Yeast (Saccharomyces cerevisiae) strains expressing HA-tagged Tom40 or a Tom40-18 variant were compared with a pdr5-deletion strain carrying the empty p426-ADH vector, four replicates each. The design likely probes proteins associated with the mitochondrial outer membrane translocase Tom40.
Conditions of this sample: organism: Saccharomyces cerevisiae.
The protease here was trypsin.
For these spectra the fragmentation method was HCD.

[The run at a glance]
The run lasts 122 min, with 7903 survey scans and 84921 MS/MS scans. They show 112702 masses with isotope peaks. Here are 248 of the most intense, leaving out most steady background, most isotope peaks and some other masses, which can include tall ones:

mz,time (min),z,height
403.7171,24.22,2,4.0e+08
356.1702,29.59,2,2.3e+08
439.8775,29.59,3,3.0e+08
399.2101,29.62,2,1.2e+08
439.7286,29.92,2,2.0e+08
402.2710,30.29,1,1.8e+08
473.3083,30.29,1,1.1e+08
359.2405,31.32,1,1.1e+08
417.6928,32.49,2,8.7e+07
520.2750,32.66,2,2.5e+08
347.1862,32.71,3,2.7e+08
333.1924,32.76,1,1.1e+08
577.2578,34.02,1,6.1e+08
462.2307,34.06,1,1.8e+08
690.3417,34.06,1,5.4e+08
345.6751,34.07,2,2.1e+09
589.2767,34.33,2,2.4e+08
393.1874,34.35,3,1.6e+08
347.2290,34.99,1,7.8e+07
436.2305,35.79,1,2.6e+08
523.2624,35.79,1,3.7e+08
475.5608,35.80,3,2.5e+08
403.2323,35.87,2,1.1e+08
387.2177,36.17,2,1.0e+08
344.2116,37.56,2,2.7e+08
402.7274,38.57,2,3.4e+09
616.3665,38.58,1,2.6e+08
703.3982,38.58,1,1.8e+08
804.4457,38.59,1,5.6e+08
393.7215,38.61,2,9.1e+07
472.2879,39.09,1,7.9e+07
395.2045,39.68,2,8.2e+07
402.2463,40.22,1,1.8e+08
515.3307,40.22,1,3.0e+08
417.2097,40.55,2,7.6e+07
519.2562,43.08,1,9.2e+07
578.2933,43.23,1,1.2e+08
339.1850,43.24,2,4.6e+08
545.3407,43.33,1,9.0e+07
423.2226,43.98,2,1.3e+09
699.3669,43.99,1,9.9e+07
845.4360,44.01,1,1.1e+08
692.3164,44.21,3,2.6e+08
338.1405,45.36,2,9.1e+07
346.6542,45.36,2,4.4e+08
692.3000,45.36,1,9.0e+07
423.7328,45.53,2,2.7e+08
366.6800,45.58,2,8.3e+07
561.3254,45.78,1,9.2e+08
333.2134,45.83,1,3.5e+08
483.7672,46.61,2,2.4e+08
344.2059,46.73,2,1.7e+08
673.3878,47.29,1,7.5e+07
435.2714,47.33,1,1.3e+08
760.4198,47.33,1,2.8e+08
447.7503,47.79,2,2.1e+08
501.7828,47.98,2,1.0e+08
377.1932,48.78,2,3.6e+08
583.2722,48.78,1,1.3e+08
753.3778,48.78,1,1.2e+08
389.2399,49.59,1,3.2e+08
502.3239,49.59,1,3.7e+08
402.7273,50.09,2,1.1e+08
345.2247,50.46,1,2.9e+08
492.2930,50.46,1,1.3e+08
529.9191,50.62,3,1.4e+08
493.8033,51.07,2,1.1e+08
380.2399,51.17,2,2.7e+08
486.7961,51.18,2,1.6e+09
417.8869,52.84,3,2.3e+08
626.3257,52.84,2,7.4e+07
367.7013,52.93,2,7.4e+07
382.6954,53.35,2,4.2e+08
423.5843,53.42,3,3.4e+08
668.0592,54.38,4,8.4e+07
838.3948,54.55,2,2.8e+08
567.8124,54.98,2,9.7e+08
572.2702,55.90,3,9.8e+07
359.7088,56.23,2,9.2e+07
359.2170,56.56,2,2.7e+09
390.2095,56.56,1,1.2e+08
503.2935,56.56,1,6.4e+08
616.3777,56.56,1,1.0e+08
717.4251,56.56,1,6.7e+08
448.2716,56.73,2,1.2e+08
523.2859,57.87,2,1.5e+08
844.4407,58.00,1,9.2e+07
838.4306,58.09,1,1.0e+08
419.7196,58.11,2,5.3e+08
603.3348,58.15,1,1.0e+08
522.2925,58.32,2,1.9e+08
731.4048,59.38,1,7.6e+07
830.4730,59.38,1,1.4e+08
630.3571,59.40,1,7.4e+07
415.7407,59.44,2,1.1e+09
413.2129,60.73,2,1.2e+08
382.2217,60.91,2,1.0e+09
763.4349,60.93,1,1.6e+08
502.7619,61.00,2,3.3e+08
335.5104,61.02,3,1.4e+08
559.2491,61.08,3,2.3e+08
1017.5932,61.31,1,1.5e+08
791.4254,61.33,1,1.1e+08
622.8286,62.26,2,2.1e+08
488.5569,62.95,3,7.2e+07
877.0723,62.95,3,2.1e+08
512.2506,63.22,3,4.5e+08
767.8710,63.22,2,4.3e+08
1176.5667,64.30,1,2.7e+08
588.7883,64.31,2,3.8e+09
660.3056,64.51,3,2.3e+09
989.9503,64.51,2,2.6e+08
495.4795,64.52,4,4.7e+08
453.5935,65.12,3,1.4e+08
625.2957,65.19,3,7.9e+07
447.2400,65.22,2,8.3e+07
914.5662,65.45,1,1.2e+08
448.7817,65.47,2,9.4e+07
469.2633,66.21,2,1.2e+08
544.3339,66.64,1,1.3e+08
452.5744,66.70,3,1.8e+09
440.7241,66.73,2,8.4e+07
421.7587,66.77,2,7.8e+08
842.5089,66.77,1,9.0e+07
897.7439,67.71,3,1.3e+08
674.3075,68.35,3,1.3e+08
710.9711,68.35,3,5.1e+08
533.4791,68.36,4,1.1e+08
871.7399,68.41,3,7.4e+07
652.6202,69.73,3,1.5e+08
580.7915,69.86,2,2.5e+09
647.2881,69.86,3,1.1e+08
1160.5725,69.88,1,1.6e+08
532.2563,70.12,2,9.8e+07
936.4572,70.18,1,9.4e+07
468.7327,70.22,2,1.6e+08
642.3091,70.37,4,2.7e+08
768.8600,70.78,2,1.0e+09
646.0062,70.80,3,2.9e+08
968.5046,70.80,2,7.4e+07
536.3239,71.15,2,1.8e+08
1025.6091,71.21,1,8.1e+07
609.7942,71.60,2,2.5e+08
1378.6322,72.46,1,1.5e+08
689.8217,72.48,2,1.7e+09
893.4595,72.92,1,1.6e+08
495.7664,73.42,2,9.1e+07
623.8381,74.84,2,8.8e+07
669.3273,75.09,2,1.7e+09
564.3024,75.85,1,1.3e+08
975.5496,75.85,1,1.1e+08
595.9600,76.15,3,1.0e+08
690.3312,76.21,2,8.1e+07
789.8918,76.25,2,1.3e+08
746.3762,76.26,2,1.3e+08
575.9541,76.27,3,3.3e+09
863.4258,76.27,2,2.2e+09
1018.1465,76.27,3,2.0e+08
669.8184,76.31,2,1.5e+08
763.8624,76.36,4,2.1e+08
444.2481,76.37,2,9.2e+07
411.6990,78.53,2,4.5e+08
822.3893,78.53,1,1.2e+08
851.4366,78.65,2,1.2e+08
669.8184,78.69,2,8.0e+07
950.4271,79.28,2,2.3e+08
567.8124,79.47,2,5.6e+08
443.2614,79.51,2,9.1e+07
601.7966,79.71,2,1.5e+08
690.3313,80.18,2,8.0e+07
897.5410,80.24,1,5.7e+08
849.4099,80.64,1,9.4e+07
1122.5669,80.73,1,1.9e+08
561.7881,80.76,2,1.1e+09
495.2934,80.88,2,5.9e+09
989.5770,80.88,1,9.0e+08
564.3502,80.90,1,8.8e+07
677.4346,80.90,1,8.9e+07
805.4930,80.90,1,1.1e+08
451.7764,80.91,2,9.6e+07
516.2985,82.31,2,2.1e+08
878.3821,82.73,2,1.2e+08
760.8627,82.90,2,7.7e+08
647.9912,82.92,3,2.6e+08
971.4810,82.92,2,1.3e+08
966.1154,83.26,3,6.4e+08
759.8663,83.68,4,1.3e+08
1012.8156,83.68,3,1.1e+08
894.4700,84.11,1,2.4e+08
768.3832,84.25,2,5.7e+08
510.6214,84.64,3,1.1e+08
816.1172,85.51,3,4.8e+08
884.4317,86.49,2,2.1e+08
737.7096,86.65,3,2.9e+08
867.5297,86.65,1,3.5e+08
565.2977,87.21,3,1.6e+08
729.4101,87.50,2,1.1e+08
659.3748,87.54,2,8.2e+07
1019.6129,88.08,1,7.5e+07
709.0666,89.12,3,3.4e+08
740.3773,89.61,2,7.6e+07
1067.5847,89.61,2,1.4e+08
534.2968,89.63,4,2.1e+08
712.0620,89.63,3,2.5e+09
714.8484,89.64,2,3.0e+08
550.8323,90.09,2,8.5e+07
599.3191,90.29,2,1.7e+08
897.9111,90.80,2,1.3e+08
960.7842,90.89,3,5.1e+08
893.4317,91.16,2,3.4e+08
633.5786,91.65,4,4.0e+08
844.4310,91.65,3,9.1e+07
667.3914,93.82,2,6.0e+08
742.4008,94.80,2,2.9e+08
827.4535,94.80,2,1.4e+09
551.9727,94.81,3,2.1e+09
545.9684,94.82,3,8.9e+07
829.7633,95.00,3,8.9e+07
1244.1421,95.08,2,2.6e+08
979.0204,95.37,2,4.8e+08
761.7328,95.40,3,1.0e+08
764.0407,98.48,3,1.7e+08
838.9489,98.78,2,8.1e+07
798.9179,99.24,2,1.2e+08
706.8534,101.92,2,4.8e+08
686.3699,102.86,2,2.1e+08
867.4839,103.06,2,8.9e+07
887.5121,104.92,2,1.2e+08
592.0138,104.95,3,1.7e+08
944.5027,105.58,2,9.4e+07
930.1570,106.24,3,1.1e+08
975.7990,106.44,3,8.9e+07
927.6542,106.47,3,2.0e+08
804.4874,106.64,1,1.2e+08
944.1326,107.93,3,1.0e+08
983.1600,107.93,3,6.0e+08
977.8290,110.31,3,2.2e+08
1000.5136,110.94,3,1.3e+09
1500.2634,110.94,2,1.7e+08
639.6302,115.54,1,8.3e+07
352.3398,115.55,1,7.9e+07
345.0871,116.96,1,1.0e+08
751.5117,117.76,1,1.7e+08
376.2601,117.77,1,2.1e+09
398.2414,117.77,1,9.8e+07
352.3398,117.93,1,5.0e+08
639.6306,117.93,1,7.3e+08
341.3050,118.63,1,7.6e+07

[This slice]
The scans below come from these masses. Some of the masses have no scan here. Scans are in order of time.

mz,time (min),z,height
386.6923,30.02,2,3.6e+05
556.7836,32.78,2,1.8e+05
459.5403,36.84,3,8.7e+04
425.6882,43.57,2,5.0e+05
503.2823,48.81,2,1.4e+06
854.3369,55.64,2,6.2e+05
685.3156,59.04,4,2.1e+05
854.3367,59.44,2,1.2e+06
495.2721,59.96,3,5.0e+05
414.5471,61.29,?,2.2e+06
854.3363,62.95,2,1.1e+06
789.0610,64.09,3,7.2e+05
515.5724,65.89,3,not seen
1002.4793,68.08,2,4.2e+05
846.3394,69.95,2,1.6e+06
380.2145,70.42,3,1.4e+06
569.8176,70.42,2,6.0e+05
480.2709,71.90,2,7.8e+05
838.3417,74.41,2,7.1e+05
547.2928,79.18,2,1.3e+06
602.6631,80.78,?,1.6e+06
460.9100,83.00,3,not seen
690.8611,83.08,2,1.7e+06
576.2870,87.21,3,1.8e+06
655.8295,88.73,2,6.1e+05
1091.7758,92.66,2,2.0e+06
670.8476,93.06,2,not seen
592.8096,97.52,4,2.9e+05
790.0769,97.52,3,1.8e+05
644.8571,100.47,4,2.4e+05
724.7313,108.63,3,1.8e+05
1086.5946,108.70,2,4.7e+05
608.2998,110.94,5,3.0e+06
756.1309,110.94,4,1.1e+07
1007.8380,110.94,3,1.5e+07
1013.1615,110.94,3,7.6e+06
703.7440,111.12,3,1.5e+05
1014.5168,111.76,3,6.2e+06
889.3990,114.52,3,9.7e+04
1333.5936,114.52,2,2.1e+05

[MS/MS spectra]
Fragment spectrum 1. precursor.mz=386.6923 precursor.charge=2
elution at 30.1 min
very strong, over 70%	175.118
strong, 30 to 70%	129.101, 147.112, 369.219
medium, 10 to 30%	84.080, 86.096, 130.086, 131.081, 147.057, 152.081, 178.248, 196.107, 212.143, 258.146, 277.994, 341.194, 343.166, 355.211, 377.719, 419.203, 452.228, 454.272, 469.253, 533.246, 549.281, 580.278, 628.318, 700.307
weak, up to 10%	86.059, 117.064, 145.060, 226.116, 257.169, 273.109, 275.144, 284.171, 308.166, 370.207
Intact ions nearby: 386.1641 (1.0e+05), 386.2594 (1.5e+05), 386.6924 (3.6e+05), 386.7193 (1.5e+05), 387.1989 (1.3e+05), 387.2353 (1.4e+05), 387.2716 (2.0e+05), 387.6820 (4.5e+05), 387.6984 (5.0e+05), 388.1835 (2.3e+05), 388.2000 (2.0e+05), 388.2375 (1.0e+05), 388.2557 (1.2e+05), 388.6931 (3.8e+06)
Sequences that fit:
  SGC[+71.0371]LGHK 0.90
Peak annotations: 147.112 y1, 284.171 y2, 341.194 y3, 454.272 y4, 628.318 y5, 145.060 b2, 129.101 y1-H2O, 130.086 y1-NH3, 117.064 a2, 84.080 Imm-K-NH3, 86.096 Imm-L/I

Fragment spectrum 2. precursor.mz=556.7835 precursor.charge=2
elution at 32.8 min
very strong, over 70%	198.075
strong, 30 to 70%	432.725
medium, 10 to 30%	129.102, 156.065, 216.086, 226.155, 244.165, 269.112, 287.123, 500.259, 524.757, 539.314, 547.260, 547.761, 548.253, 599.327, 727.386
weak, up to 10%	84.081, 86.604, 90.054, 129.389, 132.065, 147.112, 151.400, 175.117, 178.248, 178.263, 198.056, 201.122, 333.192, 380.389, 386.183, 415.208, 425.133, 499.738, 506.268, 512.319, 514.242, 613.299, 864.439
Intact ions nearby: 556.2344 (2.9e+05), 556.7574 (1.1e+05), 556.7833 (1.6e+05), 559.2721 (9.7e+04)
Sequences that fit:
  TFHQVHSTR 0.99
Peak annotations: 175.117 y1, 500.259 y4, 599.327 y5, 727.386 y6, 864.439 y7, 432.725 y7++, 506.268 y8++, 386.183 b3, 514.242 b4

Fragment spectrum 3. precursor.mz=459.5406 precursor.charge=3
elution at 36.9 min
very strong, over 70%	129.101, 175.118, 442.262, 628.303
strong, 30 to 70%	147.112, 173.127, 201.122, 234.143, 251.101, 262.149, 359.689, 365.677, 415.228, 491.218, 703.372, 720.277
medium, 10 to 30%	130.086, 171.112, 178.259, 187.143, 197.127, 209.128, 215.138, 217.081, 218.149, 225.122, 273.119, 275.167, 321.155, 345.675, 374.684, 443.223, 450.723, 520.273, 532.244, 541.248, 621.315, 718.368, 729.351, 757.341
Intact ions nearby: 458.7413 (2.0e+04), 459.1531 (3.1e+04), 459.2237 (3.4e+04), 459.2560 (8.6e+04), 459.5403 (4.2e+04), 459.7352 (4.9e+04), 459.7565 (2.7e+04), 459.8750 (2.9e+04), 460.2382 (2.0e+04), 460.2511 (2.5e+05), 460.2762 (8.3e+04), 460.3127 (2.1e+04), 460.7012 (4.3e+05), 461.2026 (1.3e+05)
Sequences that fit: none found

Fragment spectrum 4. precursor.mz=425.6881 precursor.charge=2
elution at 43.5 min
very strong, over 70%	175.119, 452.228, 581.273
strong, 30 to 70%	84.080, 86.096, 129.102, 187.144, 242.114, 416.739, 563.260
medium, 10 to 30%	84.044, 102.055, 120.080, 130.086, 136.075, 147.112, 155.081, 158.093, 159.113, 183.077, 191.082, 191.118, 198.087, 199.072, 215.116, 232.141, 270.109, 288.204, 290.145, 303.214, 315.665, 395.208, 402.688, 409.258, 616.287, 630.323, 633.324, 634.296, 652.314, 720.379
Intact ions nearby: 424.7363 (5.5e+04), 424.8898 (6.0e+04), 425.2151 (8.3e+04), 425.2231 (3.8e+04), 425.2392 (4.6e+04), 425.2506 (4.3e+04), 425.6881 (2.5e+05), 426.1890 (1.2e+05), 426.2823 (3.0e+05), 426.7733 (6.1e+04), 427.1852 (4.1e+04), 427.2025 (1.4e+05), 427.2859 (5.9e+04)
Sequences that fit:
  DT[-18.0106]AEGYGR 0.35
  D[-18.0106]TAEGYGR 0.25
  DTAE[-18.0106]GYGR 0.25
Localization is not certain.
Peak annotations (top candidate): 175.119 y1, 232.141 y2, 395.208 y3, 452.228 y4, 581.273 y5, 652.314 y6, 199.072 b2, 270.109 b3, 158.093 y1-NH3, 215.116 y2-NH3, 563.260 y5-H2O, 634.296 y6-H2O, 242.114 a3, 155.081 int T[-18.0106]A, 84.044 Imm-E-H2O, 102.055 Imm-E, 136.075 Imm-Y

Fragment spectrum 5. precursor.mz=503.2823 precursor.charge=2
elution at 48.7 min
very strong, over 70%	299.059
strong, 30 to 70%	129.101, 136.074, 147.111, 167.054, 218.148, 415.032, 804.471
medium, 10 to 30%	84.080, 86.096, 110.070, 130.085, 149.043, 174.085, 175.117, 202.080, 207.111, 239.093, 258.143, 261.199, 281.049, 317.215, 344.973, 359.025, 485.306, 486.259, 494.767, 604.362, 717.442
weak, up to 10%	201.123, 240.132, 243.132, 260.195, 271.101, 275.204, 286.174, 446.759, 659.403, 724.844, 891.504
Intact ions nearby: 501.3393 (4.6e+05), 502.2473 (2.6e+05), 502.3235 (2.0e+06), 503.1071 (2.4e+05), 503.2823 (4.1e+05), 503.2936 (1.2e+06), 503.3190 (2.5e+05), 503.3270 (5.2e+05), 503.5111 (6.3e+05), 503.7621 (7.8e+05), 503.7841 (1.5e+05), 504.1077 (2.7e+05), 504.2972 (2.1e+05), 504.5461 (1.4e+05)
Sequences that fit:
  NSSLSELKK 0.99
Peak annotations: 147.111 y1, 275.204 y2, 604.362 y5, 717.442 y6, 804.471 y7, 891.504 y8, 202.080 b2, 129.101 y1-H2O, 130.085 y1-NH3, 271.101 b3-H2O, 174.085 a2, 494.767 precursor-NH3++, 84.080 Imm-K-NH3, 86.096 Imm-L/I

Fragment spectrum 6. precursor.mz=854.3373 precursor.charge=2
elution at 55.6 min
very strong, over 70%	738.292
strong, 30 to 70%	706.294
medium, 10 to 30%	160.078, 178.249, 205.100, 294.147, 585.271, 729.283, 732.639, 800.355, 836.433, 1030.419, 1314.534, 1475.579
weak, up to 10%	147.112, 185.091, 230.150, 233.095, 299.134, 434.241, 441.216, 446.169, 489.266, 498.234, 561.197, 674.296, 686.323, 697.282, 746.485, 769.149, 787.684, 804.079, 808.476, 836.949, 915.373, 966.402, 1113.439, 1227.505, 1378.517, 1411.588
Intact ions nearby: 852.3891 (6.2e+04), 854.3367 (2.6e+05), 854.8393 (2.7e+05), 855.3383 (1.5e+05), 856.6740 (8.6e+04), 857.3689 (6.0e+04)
Sequences that fit:
  MTPSNM[+15.9949]DDNTSGFM[+15.9949]K 0.99
Peak annotations: 147.112 y1, 294.147 y2, 441.216 y3, 498.234 y4, 585.271 y5, 686.323 y6, 800.355 y7, 915.373 y8, 1030.419 y9, 1378.517 y12, 1475.579 y13, 738.292 y13++, 233.095 b2, 230.150 y2-CH4SO, 434.241 y4-CH4SO, 706.294 y13-CH4SO++, 729.283 y13-H2O++, 205.100 a2, 185.091 int PS, 299.134 int PSN, 446.169 int PSNM[+15.9949], 561.197 int PSNM[+15.9949]D

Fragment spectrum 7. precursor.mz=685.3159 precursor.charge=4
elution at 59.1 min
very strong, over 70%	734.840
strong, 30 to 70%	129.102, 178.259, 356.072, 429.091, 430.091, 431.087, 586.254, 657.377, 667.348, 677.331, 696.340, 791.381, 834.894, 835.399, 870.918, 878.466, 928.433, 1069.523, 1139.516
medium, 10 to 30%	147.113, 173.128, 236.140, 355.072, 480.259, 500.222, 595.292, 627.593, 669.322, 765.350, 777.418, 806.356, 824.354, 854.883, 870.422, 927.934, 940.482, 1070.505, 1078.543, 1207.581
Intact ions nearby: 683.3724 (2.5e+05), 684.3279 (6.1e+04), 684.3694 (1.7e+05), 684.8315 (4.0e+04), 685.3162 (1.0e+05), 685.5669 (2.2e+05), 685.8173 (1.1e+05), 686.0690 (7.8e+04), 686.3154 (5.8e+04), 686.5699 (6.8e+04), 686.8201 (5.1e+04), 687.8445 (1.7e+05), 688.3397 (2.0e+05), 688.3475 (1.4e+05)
Sequences that fit:
  SAHLADTSTDASISC[+71.0371]EEATSSQEAKK 0.90
Peak annotations: 147.113 y1, 777.418 y7, 878.466 y8, 1078.543 y10, 1207.581 y11, 734.840 y13++, 791.381 y14++, 834.894 y15++, 870.422 y16++, 927.934 y17++, 480.259 b5, 595.292 b6, 696.340 b7, 500.222 b10++, 1070.505 b11, 129.102 y1-H2O, 765.350 b8-H2O, 1139.516 b12-H2O, 835.399 y15++ M+1, 870.918 y16++ M+1, 928.433 y17++ M+1

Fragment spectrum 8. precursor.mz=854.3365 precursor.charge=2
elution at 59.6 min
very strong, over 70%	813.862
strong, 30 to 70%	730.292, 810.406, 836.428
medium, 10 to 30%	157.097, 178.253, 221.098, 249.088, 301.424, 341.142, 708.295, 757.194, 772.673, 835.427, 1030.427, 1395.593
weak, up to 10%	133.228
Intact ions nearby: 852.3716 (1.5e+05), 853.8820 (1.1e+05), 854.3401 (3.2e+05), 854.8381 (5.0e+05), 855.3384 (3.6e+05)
Sequences that fit:
  M[+15.9949]TPSNMDDNTSGFM[+15.9949]K 0.50
  M[+15.9949]TPSNM[+15.9949]DDNTSGFMK 0.10
Localization is not certain.
Peak annotations (top candidate): 1030.427 y9, 730.292 y13++, 249.088 b2, 1395.593 y13-CH4SO, 221.098 a2

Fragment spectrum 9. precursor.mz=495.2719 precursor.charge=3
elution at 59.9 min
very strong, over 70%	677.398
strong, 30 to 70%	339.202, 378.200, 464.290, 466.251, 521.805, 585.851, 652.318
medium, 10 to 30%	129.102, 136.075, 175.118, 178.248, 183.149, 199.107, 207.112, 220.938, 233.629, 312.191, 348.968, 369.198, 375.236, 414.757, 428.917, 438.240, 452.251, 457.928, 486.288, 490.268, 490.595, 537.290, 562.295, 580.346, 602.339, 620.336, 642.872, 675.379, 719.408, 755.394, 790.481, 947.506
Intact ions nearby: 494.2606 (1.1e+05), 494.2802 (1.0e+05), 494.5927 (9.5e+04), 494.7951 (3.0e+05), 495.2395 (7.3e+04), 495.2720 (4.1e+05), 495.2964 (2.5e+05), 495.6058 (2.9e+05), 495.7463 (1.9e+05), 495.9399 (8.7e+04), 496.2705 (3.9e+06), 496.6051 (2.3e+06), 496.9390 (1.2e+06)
Sequences that fit:
  KYQVTVIDAPGHR 0.99
Peak annotations: 175.118 y1, 369.198 y3, 466.251 y4, 233.629 y4++, 537.290 y5, 652.318 y6, 620.336 b5, 719.408 b6, 947.506 b8, 136.075 Imm-Y

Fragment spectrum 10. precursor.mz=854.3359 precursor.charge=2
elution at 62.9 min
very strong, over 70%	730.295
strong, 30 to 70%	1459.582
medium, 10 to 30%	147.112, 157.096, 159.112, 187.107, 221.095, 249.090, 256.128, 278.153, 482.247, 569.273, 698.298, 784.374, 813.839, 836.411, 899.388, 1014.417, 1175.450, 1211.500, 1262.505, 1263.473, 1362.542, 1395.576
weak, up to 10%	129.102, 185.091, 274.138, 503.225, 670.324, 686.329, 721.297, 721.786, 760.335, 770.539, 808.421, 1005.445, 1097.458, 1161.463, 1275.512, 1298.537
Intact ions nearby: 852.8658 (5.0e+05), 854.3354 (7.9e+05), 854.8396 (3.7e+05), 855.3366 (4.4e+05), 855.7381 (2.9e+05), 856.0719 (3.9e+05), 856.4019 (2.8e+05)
Sequences that fit:
  M[+15.9949]TPSNM[+15.9949]DDNTSGFMK 0.99
Peak annotations: 147.112 y1, 278.153 y2, 482.247 y4, 569.273 y5, 670.324 y6, 784.374 y7, 899.388 y8, 1014.417 y9, 1161.463 y10, 1275.512 y11, 1362.542 y12, 1459.582 y13, 730.295 y13++, 249.090 b2, 129.102 y1-H2O, 1097.458 y10-CH4SO, 1211.500 y11-CH4SO, 1298.537 y12-CH4SO, 1395.576 y13-CH4SO, 698.298 y13-CH4SO++, 721.297 y13-H2O++, 721.786 y13-NH3++, 185.091 b2-CH4SO, 221.095 a2

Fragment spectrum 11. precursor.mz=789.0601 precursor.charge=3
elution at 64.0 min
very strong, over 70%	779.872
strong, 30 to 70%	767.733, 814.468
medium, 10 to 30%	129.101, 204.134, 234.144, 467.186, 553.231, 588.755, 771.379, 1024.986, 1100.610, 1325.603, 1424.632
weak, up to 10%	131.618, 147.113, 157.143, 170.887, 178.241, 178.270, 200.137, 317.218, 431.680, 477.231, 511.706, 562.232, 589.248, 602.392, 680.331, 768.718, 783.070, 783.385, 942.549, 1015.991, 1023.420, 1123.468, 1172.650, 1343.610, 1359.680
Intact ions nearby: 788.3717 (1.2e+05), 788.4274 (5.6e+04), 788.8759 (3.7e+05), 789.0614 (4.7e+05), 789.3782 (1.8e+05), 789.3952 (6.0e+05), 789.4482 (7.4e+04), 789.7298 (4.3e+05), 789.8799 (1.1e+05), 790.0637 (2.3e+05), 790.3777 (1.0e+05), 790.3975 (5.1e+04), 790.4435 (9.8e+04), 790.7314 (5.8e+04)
Sequences that fit:
  RDDSM[+15.9949]ATSAATAASAKPDALTIGK 0.90
Peak annotations: 147.113 y1, 204.134 y2, 317.218 y3, 602.392 y6, 814.468 y8, 942.549 y9, 1100.610 y11, 511.706 b10++, 1123.468 b11, 562.232 b11++, 1024.986 b21++, 129.101 y1-H2O, 467.186 b9-H2O++, 553.231 b11-H2O++, 588.755 b12-H2O++, 589.248 b12-NH3++, 1015.991 b21-H2O++, 783.070 precursor-H2O+++, 783.385 precursor-NH3+++

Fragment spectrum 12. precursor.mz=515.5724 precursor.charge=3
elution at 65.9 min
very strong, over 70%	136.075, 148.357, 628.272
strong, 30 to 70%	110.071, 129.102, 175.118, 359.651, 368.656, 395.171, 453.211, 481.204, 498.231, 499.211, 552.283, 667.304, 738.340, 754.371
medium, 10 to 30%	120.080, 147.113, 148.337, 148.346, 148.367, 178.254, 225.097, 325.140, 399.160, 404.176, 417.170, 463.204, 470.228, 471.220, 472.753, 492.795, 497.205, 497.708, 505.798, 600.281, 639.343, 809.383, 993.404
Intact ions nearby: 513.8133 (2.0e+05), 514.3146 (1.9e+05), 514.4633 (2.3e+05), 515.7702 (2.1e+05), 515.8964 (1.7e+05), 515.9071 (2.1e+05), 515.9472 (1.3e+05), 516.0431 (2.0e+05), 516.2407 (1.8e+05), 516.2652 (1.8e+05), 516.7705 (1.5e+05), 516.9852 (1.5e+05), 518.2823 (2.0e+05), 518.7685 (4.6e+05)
Sequences that fit:
  HIDDFYDSYNKK 0.99
Peak annotations: 147.113 y1, 639.343 y5, 754.371 y6, 481.204 b4, 628.272 b5, 993.404 b8, 497.205 b8++, 129.102 y1-H2O, 453.211 a4, 600.281 a5, 110.071 Imm-H, 120.080 Imm-F, 136.075 Imm-Y, 497.708 b8++ M+1

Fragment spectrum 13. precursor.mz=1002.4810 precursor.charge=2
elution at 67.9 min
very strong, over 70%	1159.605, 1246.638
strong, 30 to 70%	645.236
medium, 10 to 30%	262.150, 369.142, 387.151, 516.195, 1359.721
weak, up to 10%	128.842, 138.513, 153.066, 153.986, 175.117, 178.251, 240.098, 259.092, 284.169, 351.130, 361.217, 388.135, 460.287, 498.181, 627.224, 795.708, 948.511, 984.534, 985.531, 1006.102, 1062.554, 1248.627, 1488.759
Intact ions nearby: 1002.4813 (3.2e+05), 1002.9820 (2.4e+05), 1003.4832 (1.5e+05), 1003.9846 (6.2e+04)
Sequences that fit:
  [+42.0106]-AGSEEEISPNSTSNVVVSR 0.85
Peak annotations: 175.117 y1, 262.150 y2, 361.217 y3, 460.287 y4, 948.511 y9, 1062.554 y10, 1159.605 y11, 1246.638 y12, 1359.721 y13, 1488.759 y14, 387.151 b4, 516.195 b5, 645.236 b6, 153.066 b2-H2O, 240.098 b3-H2O, 369.142 b4-H2O, 498.181 b5-H2O, 627.224 b6-H2O, 259.092 int EE, 388.135 int EEE

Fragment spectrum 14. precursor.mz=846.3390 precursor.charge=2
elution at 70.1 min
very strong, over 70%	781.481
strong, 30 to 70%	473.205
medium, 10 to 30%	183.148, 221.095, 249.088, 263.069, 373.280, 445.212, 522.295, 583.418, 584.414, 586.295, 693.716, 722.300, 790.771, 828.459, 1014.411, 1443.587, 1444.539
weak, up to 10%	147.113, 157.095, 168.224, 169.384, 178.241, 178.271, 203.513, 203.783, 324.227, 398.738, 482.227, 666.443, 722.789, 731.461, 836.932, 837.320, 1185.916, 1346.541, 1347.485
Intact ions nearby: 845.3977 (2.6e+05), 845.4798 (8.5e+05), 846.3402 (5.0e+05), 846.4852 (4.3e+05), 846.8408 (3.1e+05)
Compared with scan 10, the neutral mass is about 15.99 Da lighter. Shared peaks include that scan's b2, y1 and y9. Moved by the same mass, divided by the ion's charge: that scan's y12 to 1346.541, y13 to 1443.587, y13++ to 722.300.
Sequences that fit:
  M[+15.9949]TPSNMDDNTSGFMK 0.90
Peak annotations: 147.113 y1, 1014.411 y9, 1346.541 y12, 1443.587 y13, 722.300 y13++, 249.088 b2, 221.095 a2, 837.320 precursor-H2O++

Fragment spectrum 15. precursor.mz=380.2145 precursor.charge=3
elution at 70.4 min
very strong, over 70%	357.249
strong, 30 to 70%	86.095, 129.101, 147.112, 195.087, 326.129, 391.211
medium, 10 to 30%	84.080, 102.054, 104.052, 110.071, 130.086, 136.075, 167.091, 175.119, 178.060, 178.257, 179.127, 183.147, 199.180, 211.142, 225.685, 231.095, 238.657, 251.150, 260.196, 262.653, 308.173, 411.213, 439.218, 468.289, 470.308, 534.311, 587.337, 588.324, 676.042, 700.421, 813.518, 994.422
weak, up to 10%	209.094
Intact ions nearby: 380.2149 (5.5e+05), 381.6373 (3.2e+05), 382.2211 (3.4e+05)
Sequences that fit:
  MGHLLTEPLK 0.99
Peak annotations: 147.112 y1, 260.196 y2, 357.249 y3, 179.127 y3++, 587.337 y5, 700.421 y6, 813.518 y7, 326.129 b3, 439.218 b4, 129.101 y1-H2O, 130.086 y1-NH3, 468.289 y4-H2O, 411.213 a4, 167.091 int GH-CO, 183.147 int PL-CO, 195.087 int GH, 211.142 int PL, 231.095 int TE, 251.150 int HL, 308.173 int GHL, 84.080 Imm-K-NH3, 86.095 Imm-L/I, 102.054 Imm-E, 104.052 Imm-M, 110.071 Imm-H

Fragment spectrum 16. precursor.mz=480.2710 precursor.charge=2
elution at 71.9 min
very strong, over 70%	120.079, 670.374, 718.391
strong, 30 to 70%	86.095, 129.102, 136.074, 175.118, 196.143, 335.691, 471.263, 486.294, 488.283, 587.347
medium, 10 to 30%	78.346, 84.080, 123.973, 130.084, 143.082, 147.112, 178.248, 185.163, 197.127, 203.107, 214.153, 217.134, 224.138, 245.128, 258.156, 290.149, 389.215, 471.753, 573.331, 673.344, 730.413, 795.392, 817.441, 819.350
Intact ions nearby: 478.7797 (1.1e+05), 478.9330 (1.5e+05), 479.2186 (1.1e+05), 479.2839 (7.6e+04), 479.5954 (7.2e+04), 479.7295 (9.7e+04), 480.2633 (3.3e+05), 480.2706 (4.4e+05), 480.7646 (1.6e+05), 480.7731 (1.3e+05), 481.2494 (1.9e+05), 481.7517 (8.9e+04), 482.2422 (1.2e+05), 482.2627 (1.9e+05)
Sequences that fit:
  QIMVVVDR 0.99
Peak annotations: 175.118 y1, 290.149 y2, 389.215 y3, 488.283 y4, 587.347 y5, 718.391 y6, 224.138 b2-H2O, 214.153 a2, 471.263 precursor-H2O++, 471.753 precursor-NH3++, 86.095 Imm-L/I

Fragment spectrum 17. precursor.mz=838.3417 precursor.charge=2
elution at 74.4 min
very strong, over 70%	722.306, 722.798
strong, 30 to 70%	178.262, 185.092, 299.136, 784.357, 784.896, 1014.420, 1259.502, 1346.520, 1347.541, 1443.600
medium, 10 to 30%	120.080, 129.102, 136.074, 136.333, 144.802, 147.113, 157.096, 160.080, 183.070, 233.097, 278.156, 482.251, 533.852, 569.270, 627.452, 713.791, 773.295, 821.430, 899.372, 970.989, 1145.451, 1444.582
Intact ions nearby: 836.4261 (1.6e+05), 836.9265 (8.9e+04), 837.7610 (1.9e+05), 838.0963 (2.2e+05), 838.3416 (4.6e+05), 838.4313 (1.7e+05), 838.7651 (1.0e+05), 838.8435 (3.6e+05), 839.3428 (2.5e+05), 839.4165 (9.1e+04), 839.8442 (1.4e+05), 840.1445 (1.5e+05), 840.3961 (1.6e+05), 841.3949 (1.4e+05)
Against scan 14, this peptide measures about 15.99 Da lighter. Shared peaks include that scan's y1, y9, y12, y13 and y13++. Shifted by that mass: scan 14's b2 to 233.097.
Sequences that fit:
  MTPSNMDDNTSGFMK 0.99
Peak annotations: 147.113 y1, 278.156 y2, 482.251 y4, 569.270 y5, 784.357 y7, 1014.420 y9, 1145.451 y10, 1259.502 y11, 1346.520 y12, 1443.600 y13, 722.306 y13++, 233.097 b2, 129.102 y1-H2O, 713.791 y13-NH3++, 157.096 int PS-CO, 185.092 int PS, 299.136 int PSN, 120.080 Imm-F

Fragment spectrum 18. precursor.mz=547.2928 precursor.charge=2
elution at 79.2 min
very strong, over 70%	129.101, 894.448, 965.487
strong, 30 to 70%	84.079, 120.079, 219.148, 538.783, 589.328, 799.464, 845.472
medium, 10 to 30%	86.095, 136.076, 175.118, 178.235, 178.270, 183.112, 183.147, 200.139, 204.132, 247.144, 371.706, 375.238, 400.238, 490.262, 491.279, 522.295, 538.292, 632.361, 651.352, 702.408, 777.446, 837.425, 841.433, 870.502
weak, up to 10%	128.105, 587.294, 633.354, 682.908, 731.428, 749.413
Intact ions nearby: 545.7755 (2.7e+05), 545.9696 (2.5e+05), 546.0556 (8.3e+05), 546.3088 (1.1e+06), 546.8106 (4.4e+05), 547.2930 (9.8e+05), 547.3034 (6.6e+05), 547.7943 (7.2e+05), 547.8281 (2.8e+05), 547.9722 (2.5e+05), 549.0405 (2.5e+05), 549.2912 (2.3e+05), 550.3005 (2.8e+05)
Sequences that fit:
  KAGWEAYLR 0.99
Peak annotations: 175.118 y1, 522.295 y4, 651.352 y5, 837.425 y6, 894.448 y7, 965.487 y8, 200.139 b2, 183.112 b2-NH3, 538.292 precursor-H2O++, 538.783 precursor-NH3++, 84.079 Imm-K-NH3, 86.095 Imm-L/I, 136.076 Imm-Y

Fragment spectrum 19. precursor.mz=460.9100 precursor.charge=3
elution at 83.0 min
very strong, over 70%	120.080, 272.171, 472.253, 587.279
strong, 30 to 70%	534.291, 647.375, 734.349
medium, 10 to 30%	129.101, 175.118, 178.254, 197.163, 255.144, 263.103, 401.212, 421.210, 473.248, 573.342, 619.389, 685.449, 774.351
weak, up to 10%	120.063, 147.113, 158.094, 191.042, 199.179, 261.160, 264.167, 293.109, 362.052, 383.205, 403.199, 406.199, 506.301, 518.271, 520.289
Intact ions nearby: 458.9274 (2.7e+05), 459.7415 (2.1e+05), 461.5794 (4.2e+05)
Sequences that fit:
  KYELIFDAEPR 0.99
Peak annotations: 175.118 y1, 272.171 y2, 401.212 y3, 472.253 y4, 587.279 y5, 734.349 y6, 421.210 b3, 534.291 b4, 647.375 b5, 158.094 y1-NH3, 255.144 y2-NH3, 383.205 y3-H2O, 403.199 b3-H2O, 264.167 a2, 261.160 int IF, 263.103 int FD, 406.199 int YEL, 120.080 Imm-F

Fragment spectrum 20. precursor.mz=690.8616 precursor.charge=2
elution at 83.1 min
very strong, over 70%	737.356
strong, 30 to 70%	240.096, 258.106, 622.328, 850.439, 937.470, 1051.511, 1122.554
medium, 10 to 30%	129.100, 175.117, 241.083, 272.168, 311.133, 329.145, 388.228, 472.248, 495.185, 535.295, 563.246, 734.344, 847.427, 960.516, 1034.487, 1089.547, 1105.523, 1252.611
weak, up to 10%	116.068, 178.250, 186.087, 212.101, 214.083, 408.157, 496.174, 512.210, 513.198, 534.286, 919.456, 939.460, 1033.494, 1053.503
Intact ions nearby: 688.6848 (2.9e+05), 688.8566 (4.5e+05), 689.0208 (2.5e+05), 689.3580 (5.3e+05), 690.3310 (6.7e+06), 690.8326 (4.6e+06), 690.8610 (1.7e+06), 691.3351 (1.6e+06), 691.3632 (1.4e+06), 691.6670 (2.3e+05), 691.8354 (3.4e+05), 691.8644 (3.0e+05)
Same neutral mass as scan 19, at another charge and at about the same time. Shared peaks include scan 19's b4, y1, y2, y4 and y6.
Sequences that fit:
  KYELIFDAEPR 0.90
Peak annotations: 175.117 y1, 272.168 y2, 472.248 y4, 734.344 y6, 847.427 y7, 960.516 y8, 1089.547 y9, 1252.611 y10, 534.286 b4

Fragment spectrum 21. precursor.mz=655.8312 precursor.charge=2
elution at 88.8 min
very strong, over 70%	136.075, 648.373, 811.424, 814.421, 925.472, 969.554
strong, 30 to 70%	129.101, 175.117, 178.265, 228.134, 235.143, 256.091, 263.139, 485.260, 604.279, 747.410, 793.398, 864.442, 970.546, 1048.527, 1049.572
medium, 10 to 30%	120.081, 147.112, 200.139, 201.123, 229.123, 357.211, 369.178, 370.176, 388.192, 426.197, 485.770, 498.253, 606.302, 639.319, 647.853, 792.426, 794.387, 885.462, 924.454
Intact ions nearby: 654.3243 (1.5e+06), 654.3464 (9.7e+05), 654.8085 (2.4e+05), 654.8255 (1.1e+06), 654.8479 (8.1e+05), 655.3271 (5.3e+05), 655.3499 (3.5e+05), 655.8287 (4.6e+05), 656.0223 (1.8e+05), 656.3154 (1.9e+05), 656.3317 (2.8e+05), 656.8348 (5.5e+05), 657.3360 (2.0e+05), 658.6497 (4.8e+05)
Sequences that fit:
  VYYAPIWENR 0.99
Peak annotations: 175.117 y1, 604.279 y4, 814.421 y6, 885.462 y7, 1048.527 y8, 606.302 y9++, 263.139 b2, 426.197 b3, 235.143 a2, 136.075 Imm-Y

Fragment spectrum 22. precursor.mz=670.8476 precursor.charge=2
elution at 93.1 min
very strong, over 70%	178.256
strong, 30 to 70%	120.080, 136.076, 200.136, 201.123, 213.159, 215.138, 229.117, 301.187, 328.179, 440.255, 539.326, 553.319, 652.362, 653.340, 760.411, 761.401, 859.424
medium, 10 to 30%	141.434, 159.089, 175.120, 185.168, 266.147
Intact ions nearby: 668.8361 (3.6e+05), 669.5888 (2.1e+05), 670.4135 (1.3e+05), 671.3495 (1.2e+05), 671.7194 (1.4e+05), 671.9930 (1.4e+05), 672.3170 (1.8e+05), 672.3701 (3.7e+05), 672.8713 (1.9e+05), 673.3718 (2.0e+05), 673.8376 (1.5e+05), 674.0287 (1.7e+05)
Sequences that fit: unidentified

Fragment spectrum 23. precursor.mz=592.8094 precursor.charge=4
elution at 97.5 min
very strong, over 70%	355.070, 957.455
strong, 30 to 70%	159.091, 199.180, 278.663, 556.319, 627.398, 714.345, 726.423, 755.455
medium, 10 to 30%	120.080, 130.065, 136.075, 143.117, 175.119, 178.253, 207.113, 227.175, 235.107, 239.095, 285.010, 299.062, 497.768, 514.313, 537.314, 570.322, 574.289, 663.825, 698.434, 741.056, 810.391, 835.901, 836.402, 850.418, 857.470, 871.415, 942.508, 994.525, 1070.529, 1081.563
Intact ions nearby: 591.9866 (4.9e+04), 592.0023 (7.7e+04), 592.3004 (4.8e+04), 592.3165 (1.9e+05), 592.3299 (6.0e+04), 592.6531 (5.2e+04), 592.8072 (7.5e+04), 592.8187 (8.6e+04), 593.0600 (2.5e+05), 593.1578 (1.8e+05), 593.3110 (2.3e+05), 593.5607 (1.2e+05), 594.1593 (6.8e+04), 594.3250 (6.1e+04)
Sequences that fit:
  IRPFLAGWTNMSHMGLPQGVR 0.99
Peak annotations: 175.119 y1, 556.319 y5, 278.663 y5++, 726.423 y7, 857.470 y8, 994.525 y9, 497.768 y9++, 1081.563 y10, 663.825 y12++, 714.345 y13++, 835.901 y15++, 871.415 y16++, 514.313 b4, 627.398 b5, 698.434 b6, 755.455 b7, 850.418 b15++, 120.080 Imm-F, 159.091 Imm-W, 836.402 y15++ M+1

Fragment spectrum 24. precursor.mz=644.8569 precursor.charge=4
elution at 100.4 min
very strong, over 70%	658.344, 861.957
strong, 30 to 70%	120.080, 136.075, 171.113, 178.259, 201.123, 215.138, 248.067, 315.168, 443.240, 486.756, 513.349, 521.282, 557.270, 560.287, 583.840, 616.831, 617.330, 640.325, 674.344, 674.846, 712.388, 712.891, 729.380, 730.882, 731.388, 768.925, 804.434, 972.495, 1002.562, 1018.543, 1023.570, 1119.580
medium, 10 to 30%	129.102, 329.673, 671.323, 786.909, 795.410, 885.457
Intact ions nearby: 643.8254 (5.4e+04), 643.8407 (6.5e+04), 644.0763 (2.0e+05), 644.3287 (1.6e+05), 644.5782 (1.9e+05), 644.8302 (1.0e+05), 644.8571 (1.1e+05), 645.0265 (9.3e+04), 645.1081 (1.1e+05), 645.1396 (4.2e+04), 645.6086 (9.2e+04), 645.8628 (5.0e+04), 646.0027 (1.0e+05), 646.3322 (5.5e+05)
Sequences that fit:
  GK[+27.9949]TLLEAIDAIEQPSRPTDKPLR 0.20
  [+27.9949]-GKTLLEAIDAIEQPSRPTDKPLR 0.10
Localization is not certain.
Peak annotations (top candidate): 513.349 y4, 583.840 y10++, 712.388 y12++, 768.925 y13++, 804.434 y14++, 861.957 y15++, 1018.543 y18++, 315.168 b3, 731.388 b20+++, 712.891 y12++ M+1

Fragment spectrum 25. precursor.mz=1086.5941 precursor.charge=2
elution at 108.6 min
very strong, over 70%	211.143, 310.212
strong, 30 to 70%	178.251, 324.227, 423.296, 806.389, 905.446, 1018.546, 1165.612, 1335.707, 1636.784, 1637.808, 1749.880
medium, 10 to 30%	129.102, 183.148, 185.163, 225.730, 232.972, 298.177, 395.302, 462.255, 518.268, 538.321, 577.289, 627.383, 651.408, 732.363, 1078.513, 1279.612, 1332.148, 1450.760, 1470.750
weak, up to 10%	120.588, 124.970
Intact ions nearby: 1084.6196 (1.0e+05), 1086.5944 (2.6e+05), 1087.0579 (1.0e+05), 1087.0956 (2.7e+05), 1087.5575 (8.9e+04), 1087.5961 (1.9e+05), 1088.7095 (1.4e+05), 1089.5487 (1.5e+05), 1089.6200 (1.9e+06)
Sequences that fit:
  IPLVIDADGLFLVTQDSEVK 0.99
Peak annotations: 462.255 y4, 577.289 y5, 806.389 y7, 905.446 y8, 1018.546 y9, 1165.612 y10, 1335.707 y12, 1450.760 y13, 1636.784 y15, 1749.880 y16, 211.143 b2, 324.227 b3, 423.296 b4, 651.408 b6, 129.102 y1-H2O, 183.148 a2, 395.302 a4, 310.212 int PLV, 538.321 int PLVID

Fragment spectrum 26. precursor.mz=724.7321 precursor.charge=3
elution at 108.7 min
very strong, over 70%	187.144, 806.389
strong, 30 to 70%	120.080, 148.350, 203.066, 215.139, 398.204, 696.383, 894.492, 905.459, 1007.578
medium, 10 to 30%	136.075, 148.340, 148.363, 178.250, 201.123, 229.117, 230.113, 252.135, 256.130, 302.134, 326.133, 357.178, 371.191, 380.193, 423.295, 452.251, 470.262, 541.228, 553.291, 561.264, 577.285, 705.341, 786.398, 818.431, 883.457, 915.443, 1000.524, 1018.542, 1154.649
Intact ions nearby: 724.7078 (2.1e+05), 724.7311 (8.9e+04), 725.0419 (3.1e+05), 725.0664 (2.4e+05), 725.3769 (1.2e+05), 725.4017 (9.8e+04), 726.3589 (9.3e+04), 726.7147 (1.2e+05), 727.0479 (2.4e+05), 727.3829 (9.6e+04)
Same neutral mass as scan 25, in a different charge state and at about the same time. The peaks in common include that scan's b4, y5, y7, y8 and y9.
Sequences that fit:
  IPLVIDADGLFLVTQDSEVK 0.90
Peak annotations: 577.285 y5, 705.341 y6, 806.389 y7, 905.459 y8, 1018.542 y9, 423.295 b4, 894.492 b9, 1007.578 b10, 1154.649 b11, 1000.524 y9-H2O, 357.178 int ADGL, 120.080 Imm-F

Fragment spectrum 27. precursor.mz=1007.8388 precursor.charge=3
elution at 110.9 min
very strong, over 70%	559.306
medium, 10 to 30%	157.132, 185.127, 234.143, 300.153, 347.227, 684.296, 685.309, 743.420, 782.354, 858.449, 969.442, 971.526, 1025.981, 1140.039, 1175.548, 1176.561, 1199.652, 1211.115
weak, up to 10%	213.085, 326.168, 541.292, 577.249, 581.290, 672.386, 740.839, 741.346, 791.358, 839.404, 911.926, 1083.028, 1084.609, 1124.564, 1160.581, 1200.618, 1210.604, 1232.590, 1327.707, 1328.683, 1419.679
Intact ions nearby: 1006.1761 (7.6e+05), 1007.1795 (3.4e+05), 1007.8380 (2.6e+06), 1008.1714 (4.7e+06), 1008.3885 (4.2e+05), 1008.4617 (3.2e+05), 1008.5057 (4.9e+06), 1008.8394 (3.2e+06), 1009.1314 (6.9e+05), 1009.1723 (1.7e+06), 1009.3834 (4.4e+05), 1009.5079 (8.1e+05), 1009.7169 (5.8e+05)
Sequences that fit:
  AIDSSQTAGYHVDLTIQDLLDAIPDISK + a sodium ion in place of a proton (+21.982 Da) (site open) 0.90
Peak annotations: 234.143 y2, 347.227 y3, 559.306 y5, 672.386 y6, 743.420 y7, 858.449 y8, 971.526 y9, 1084.609 y10, 1199.652 y11, 1327.707 y12, 1124.564 y20++, 1210.604 y22++, 185.127 b2, 300.153 b3, 684.296 b13++, 740.839 b14++, 791.358 b15++, 911.926 b17++, 969.442 b18++, 1025.981 b19++, 1140.039 b21++, 1175.548 b22++, 541.292 y5-H2O, 685.309 b7-H2O, 782.354 b15-H2O++, 157.132 a2, 213.085 int PD, 326.168 int IPD, 741.346 b14++ M+1, 1211.115 y22++ M+1

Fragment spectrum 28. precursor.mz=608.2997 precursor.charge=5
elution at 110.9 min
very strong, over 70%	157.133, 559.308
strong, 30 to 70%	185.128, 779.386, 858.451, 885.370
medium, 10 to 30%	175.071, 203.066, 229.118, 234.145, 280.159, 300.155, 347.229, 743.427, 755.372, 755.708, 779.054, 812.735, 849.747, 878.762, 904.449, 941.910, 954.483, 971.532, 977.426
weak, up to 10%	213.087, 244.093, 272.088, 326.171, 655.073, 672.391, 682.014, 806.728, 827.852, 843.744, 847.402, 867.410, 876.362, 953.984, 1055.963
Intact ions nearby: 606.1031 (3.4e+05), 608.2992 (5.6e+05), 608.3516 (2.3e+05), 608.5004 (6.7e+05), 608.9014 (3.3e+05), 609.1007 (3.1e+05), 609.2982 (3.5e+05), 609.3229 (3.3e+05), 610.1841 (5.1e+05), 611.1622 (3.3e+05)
Relative to scan 27, the neutral mass is about 15.97 Da heavier. Shared peaks include that scan's b3, y2, y3, y5, y6, y7, y8 and y9. Moved by the same mass, divided by the ion's charge: scan 27's b18++ to 977.426.
Sequences that fit:
  AIDSSQTAGYHVDLTIQDLLDAIPDISK with a calcium ion in place of two protons (+37.947 Da); the site is not settled 0.90
Peak annotations: 234.145 y2, 347.229 y3, 559.308 y5, 280.159 y5++, 672.391 y6, 743.427 y7, 858.451 y8, 971.532 y9, 904.449 y16++, 953.984 y17++, 682.014 y18+++, 755.372 y20+++, 779.054 y21+++, 812.735 y22+++, 185.128 b2, 300.155 b3, 977.426 b18++, 157.133 a2, 175.071 int SS, 203.066 int DS, 213.087 int PD, 229.118 int ID, 326.171 int IPD, 755.708 y20+++ M+1, 779.386 y21+++ M+1, 954.483 y17++ M+1

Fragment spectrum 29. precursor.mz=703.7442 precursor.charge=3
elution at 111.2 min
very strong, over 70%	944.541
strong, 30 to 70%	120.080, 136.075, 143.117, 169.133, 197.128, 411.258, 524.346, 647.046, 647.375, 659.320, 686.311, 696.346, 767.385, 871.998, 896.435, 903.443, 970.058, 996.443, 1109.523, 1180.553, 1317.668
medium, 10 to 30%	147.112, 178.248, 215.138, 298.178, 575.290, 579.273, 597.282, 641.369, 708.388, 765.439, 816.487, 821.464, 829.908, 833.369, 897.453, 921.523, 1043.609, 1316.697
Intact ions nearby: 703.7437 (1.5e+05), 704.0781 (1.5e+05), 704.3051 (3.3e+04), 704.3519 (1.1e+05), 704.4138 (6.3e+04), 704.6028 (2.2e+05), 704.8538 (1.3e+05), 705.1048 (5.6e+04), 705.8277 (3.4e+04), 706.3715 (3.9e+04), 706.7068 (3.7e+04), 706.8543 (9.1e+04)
Sequences that fit:
  GIPVTLIVDSAVGAVIDKVDK 0.99
Peak annotations: 147.112 y1, 816.487 y7, 944.541 y9, 1043.609 y10, 1316.697 y13, 708.388 y14++, 821.464 y16++, 871.998 y17++, 921.523 y18++, 970.058 y19++, 143.117 a2, 298.178 int PVT, 411.258 int IPVT, 524.346 int PVTLI
Another precursor seems to contribute: HLNMTVAELFLDIHAIYEEQQGSR/4 at m/z 704.35, with 575.290 y5, 597.282 b5, 696.346 b6, 767.385 b7, 833.369 y7, 996.443 y8, 1109.523 y9, 1180.553 y10

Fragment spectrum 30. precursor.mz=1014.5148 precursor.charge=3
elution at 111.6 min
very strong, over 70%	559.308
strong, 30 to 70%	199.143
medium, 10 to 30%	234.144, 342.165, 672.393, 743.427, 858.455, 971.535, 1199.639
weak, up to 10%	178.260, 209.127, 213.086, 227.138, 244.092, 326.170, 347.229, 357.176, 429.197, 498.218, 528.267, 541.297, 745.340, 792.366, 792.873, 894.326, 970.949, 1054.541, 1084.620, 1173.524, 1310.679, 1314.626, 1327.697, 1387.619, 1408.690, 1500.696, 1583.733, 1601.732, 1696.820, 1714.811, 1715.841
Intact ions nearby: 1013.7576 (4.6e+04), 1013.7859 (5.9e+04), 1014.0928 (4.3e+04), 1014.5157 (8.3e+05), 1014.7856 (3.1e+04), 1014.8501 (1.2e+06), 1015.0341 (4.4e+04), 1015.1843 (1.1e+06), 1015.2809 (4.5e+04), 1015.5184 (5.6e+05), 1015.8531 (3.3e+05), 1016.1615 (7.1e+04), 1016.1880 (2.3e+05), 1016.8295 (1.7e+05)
Compared with scan 28, the neutral mass is about 4.06 Da heavier. The peaks in common include scan 28's y2, y3, y5, y6, y7, y8 and y9.
Sequences that fit:
  [+42.0106]-AIDSSQTAGYHVDLTIQDLLDAIPDISK 0.80
Peak annotations: 234.144 y2, 347.229 y3, 559.308 y5, 672.393 y6, 743.427 y7, 858.455 y8, 971.535 y9, 1084.620 y10, 1199.639 y11, 1327.697 y12, 227.138 b2, 342.165 b3, 429.197 b4, 745.340 b7, 1173.524 b11, 1387.619 b13, 1500.696 b14, 1601.732 b15, 1714.811 b16, 541.297 y5-H2O, 1310.679 y12-NH3, 209.127 b2-H2O, 498.218 b5-H2O, 1583.733 b15-H2O, 792.366 b15-H2O++, 792.873 b15-NH3++, 1696.820 b16-H2O, 970.949 b18-NH3++, 199.143 a2, 213.086 int PD, 244.092 int QD, 326.170 int IPD, 357.176 int IQD

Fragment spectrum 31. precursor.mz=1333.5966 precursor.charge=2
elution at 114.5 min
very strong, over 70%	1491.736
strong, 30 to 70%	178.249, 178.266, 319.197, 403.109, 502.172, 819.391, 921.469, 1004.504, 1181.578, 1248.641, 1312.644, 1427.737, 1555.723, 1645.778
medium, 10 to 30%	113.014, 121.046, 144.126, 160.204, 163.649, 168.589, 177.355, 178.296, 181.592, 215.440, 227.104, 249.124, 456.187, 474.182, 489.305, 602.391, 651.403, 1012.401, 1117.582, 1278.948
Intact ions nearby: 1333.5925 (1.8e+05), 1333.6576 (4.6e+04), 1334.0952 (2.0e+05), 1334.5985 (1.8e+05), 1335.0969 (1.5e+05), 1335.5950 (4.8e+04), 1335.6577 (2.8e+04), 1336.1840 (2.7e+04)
Sequences that fit:
  GDDDVFTDFVGWMIM[+15.9949]GM[+15.9949]DLGLTAK 0.90
Peak annotations: 319.197 y3, 489.305 y5, 602.391 y6, 921.469 y9, 1181.578 y11, 1312.644 y12, 1555.723 y14, 403.109 b4, 502.172 b5, 1012.401 b9, 1004.504 y10-CH4SO, 1491.736 y14-CH4SO, 819.391 y15-NH3++, 474.182 a5

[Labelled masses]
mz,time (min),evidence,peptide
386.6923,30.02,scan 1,SGC[+71.0371]LGHK
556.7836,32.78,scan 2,TFHQVHSTR
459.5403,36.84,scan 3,unassigned
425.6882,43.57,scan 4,DT[-18.0106]AEGYGR (site uncertain)
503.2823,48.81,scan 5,NSSLSELKK
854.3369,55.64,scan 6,MTPSNM[+15.9949]DDNTSGFM[+15.9949]K
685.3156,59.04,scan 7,SAHLADTSTDASISC[+71.0371]EEATSSQEAKK
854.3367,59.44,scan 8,M[+15.9949]TPSNMDDNTSGFM[+15.9949]K (only a guess)
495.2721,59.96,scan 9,KYQVTVIDAPGHR
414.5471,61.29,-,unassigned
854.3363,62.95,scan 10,M[+15.9949]TPSNM[+15.9949]DDNTSGFMK
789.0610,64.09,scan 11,RDDSM[+15.9949]ATSAATAASAKPDALTIGK
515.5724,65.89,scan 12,HIDDFYDSYNKK
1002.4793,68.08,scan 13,[+42.0106]-AGSEEEISPNSTSNVVVSR
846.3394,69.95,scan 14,M[+15.9949]TPSNMDDNTSGFMK
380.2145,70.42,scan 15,MGHLLTEPLK
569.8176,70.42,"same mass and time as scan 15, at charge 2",MGHLLTEPLK
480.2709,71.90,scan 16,QIMVVVDR
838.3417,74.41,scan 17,MTPSNMDDNTSGFMK
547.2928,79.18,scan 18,KAGWEAYLR
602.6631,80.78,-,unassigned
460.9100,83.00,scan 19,KYELIFDAEPR
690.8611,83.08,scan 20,KYELIFDAEPR
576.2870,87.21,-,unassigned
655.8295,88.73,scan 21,VYYAPIWENR
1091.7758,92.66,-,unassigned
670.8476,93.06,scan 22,unassigned
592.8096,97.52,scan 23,IRPFLAGWTNMSHMGLPQGVR
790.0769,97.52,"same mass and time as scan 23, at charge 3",IRPFLAGWTNMSHMGLPQGVR
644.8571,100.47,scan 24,GK[+27.9949]TLLEAIDAIEQPSRPTDKPLR (only a guess)
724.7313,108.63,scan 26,IPLVIDADGLFLVTQDSEVK
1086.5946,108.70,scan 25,IPLVIDADGLFLVTQDSEVK
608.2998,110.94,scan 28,"AIDSSQTAGYHVDLTIQDLLDAIPDISK plus a calcium ion in place of two protons (+37.947 Da), site not determined"
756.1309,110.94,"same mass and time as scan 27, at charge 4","AIDSSQTAGYHVDLTIQDLLDAIPDISK, carrying a sodium ion in place of a proton (+21.982 Da) at an undetermined site"
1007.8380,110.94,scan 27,"AIDSSQTAGYHVDLTIQDLLDAIPDISK and a sodium ion in place of a proton (+21.982 Da), position not fixed by the fragments"
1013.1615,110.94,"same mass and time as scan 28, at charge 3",AIDSSQTAGYHVDLTIQDLLDAIPDISK + a calcium ion in place of two protons (+37.947 Da) (site open)
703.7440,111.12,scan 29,GIPVTLIVDSAVGAVIDKVDK
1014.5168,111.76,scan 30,[+42.0106]-AIDSSQTAGYHVDLTIQDLLDAIPDISK (uncertain)
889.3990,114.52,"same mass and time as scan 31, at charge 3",GDDDVFTDFVGWMIM[+15.9949]GM[+15.9949]DLGLTAK
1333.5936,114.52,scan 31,GDDDVFTDFVGWMIM[+15.9949]GM[+15.9949]DLGLTAK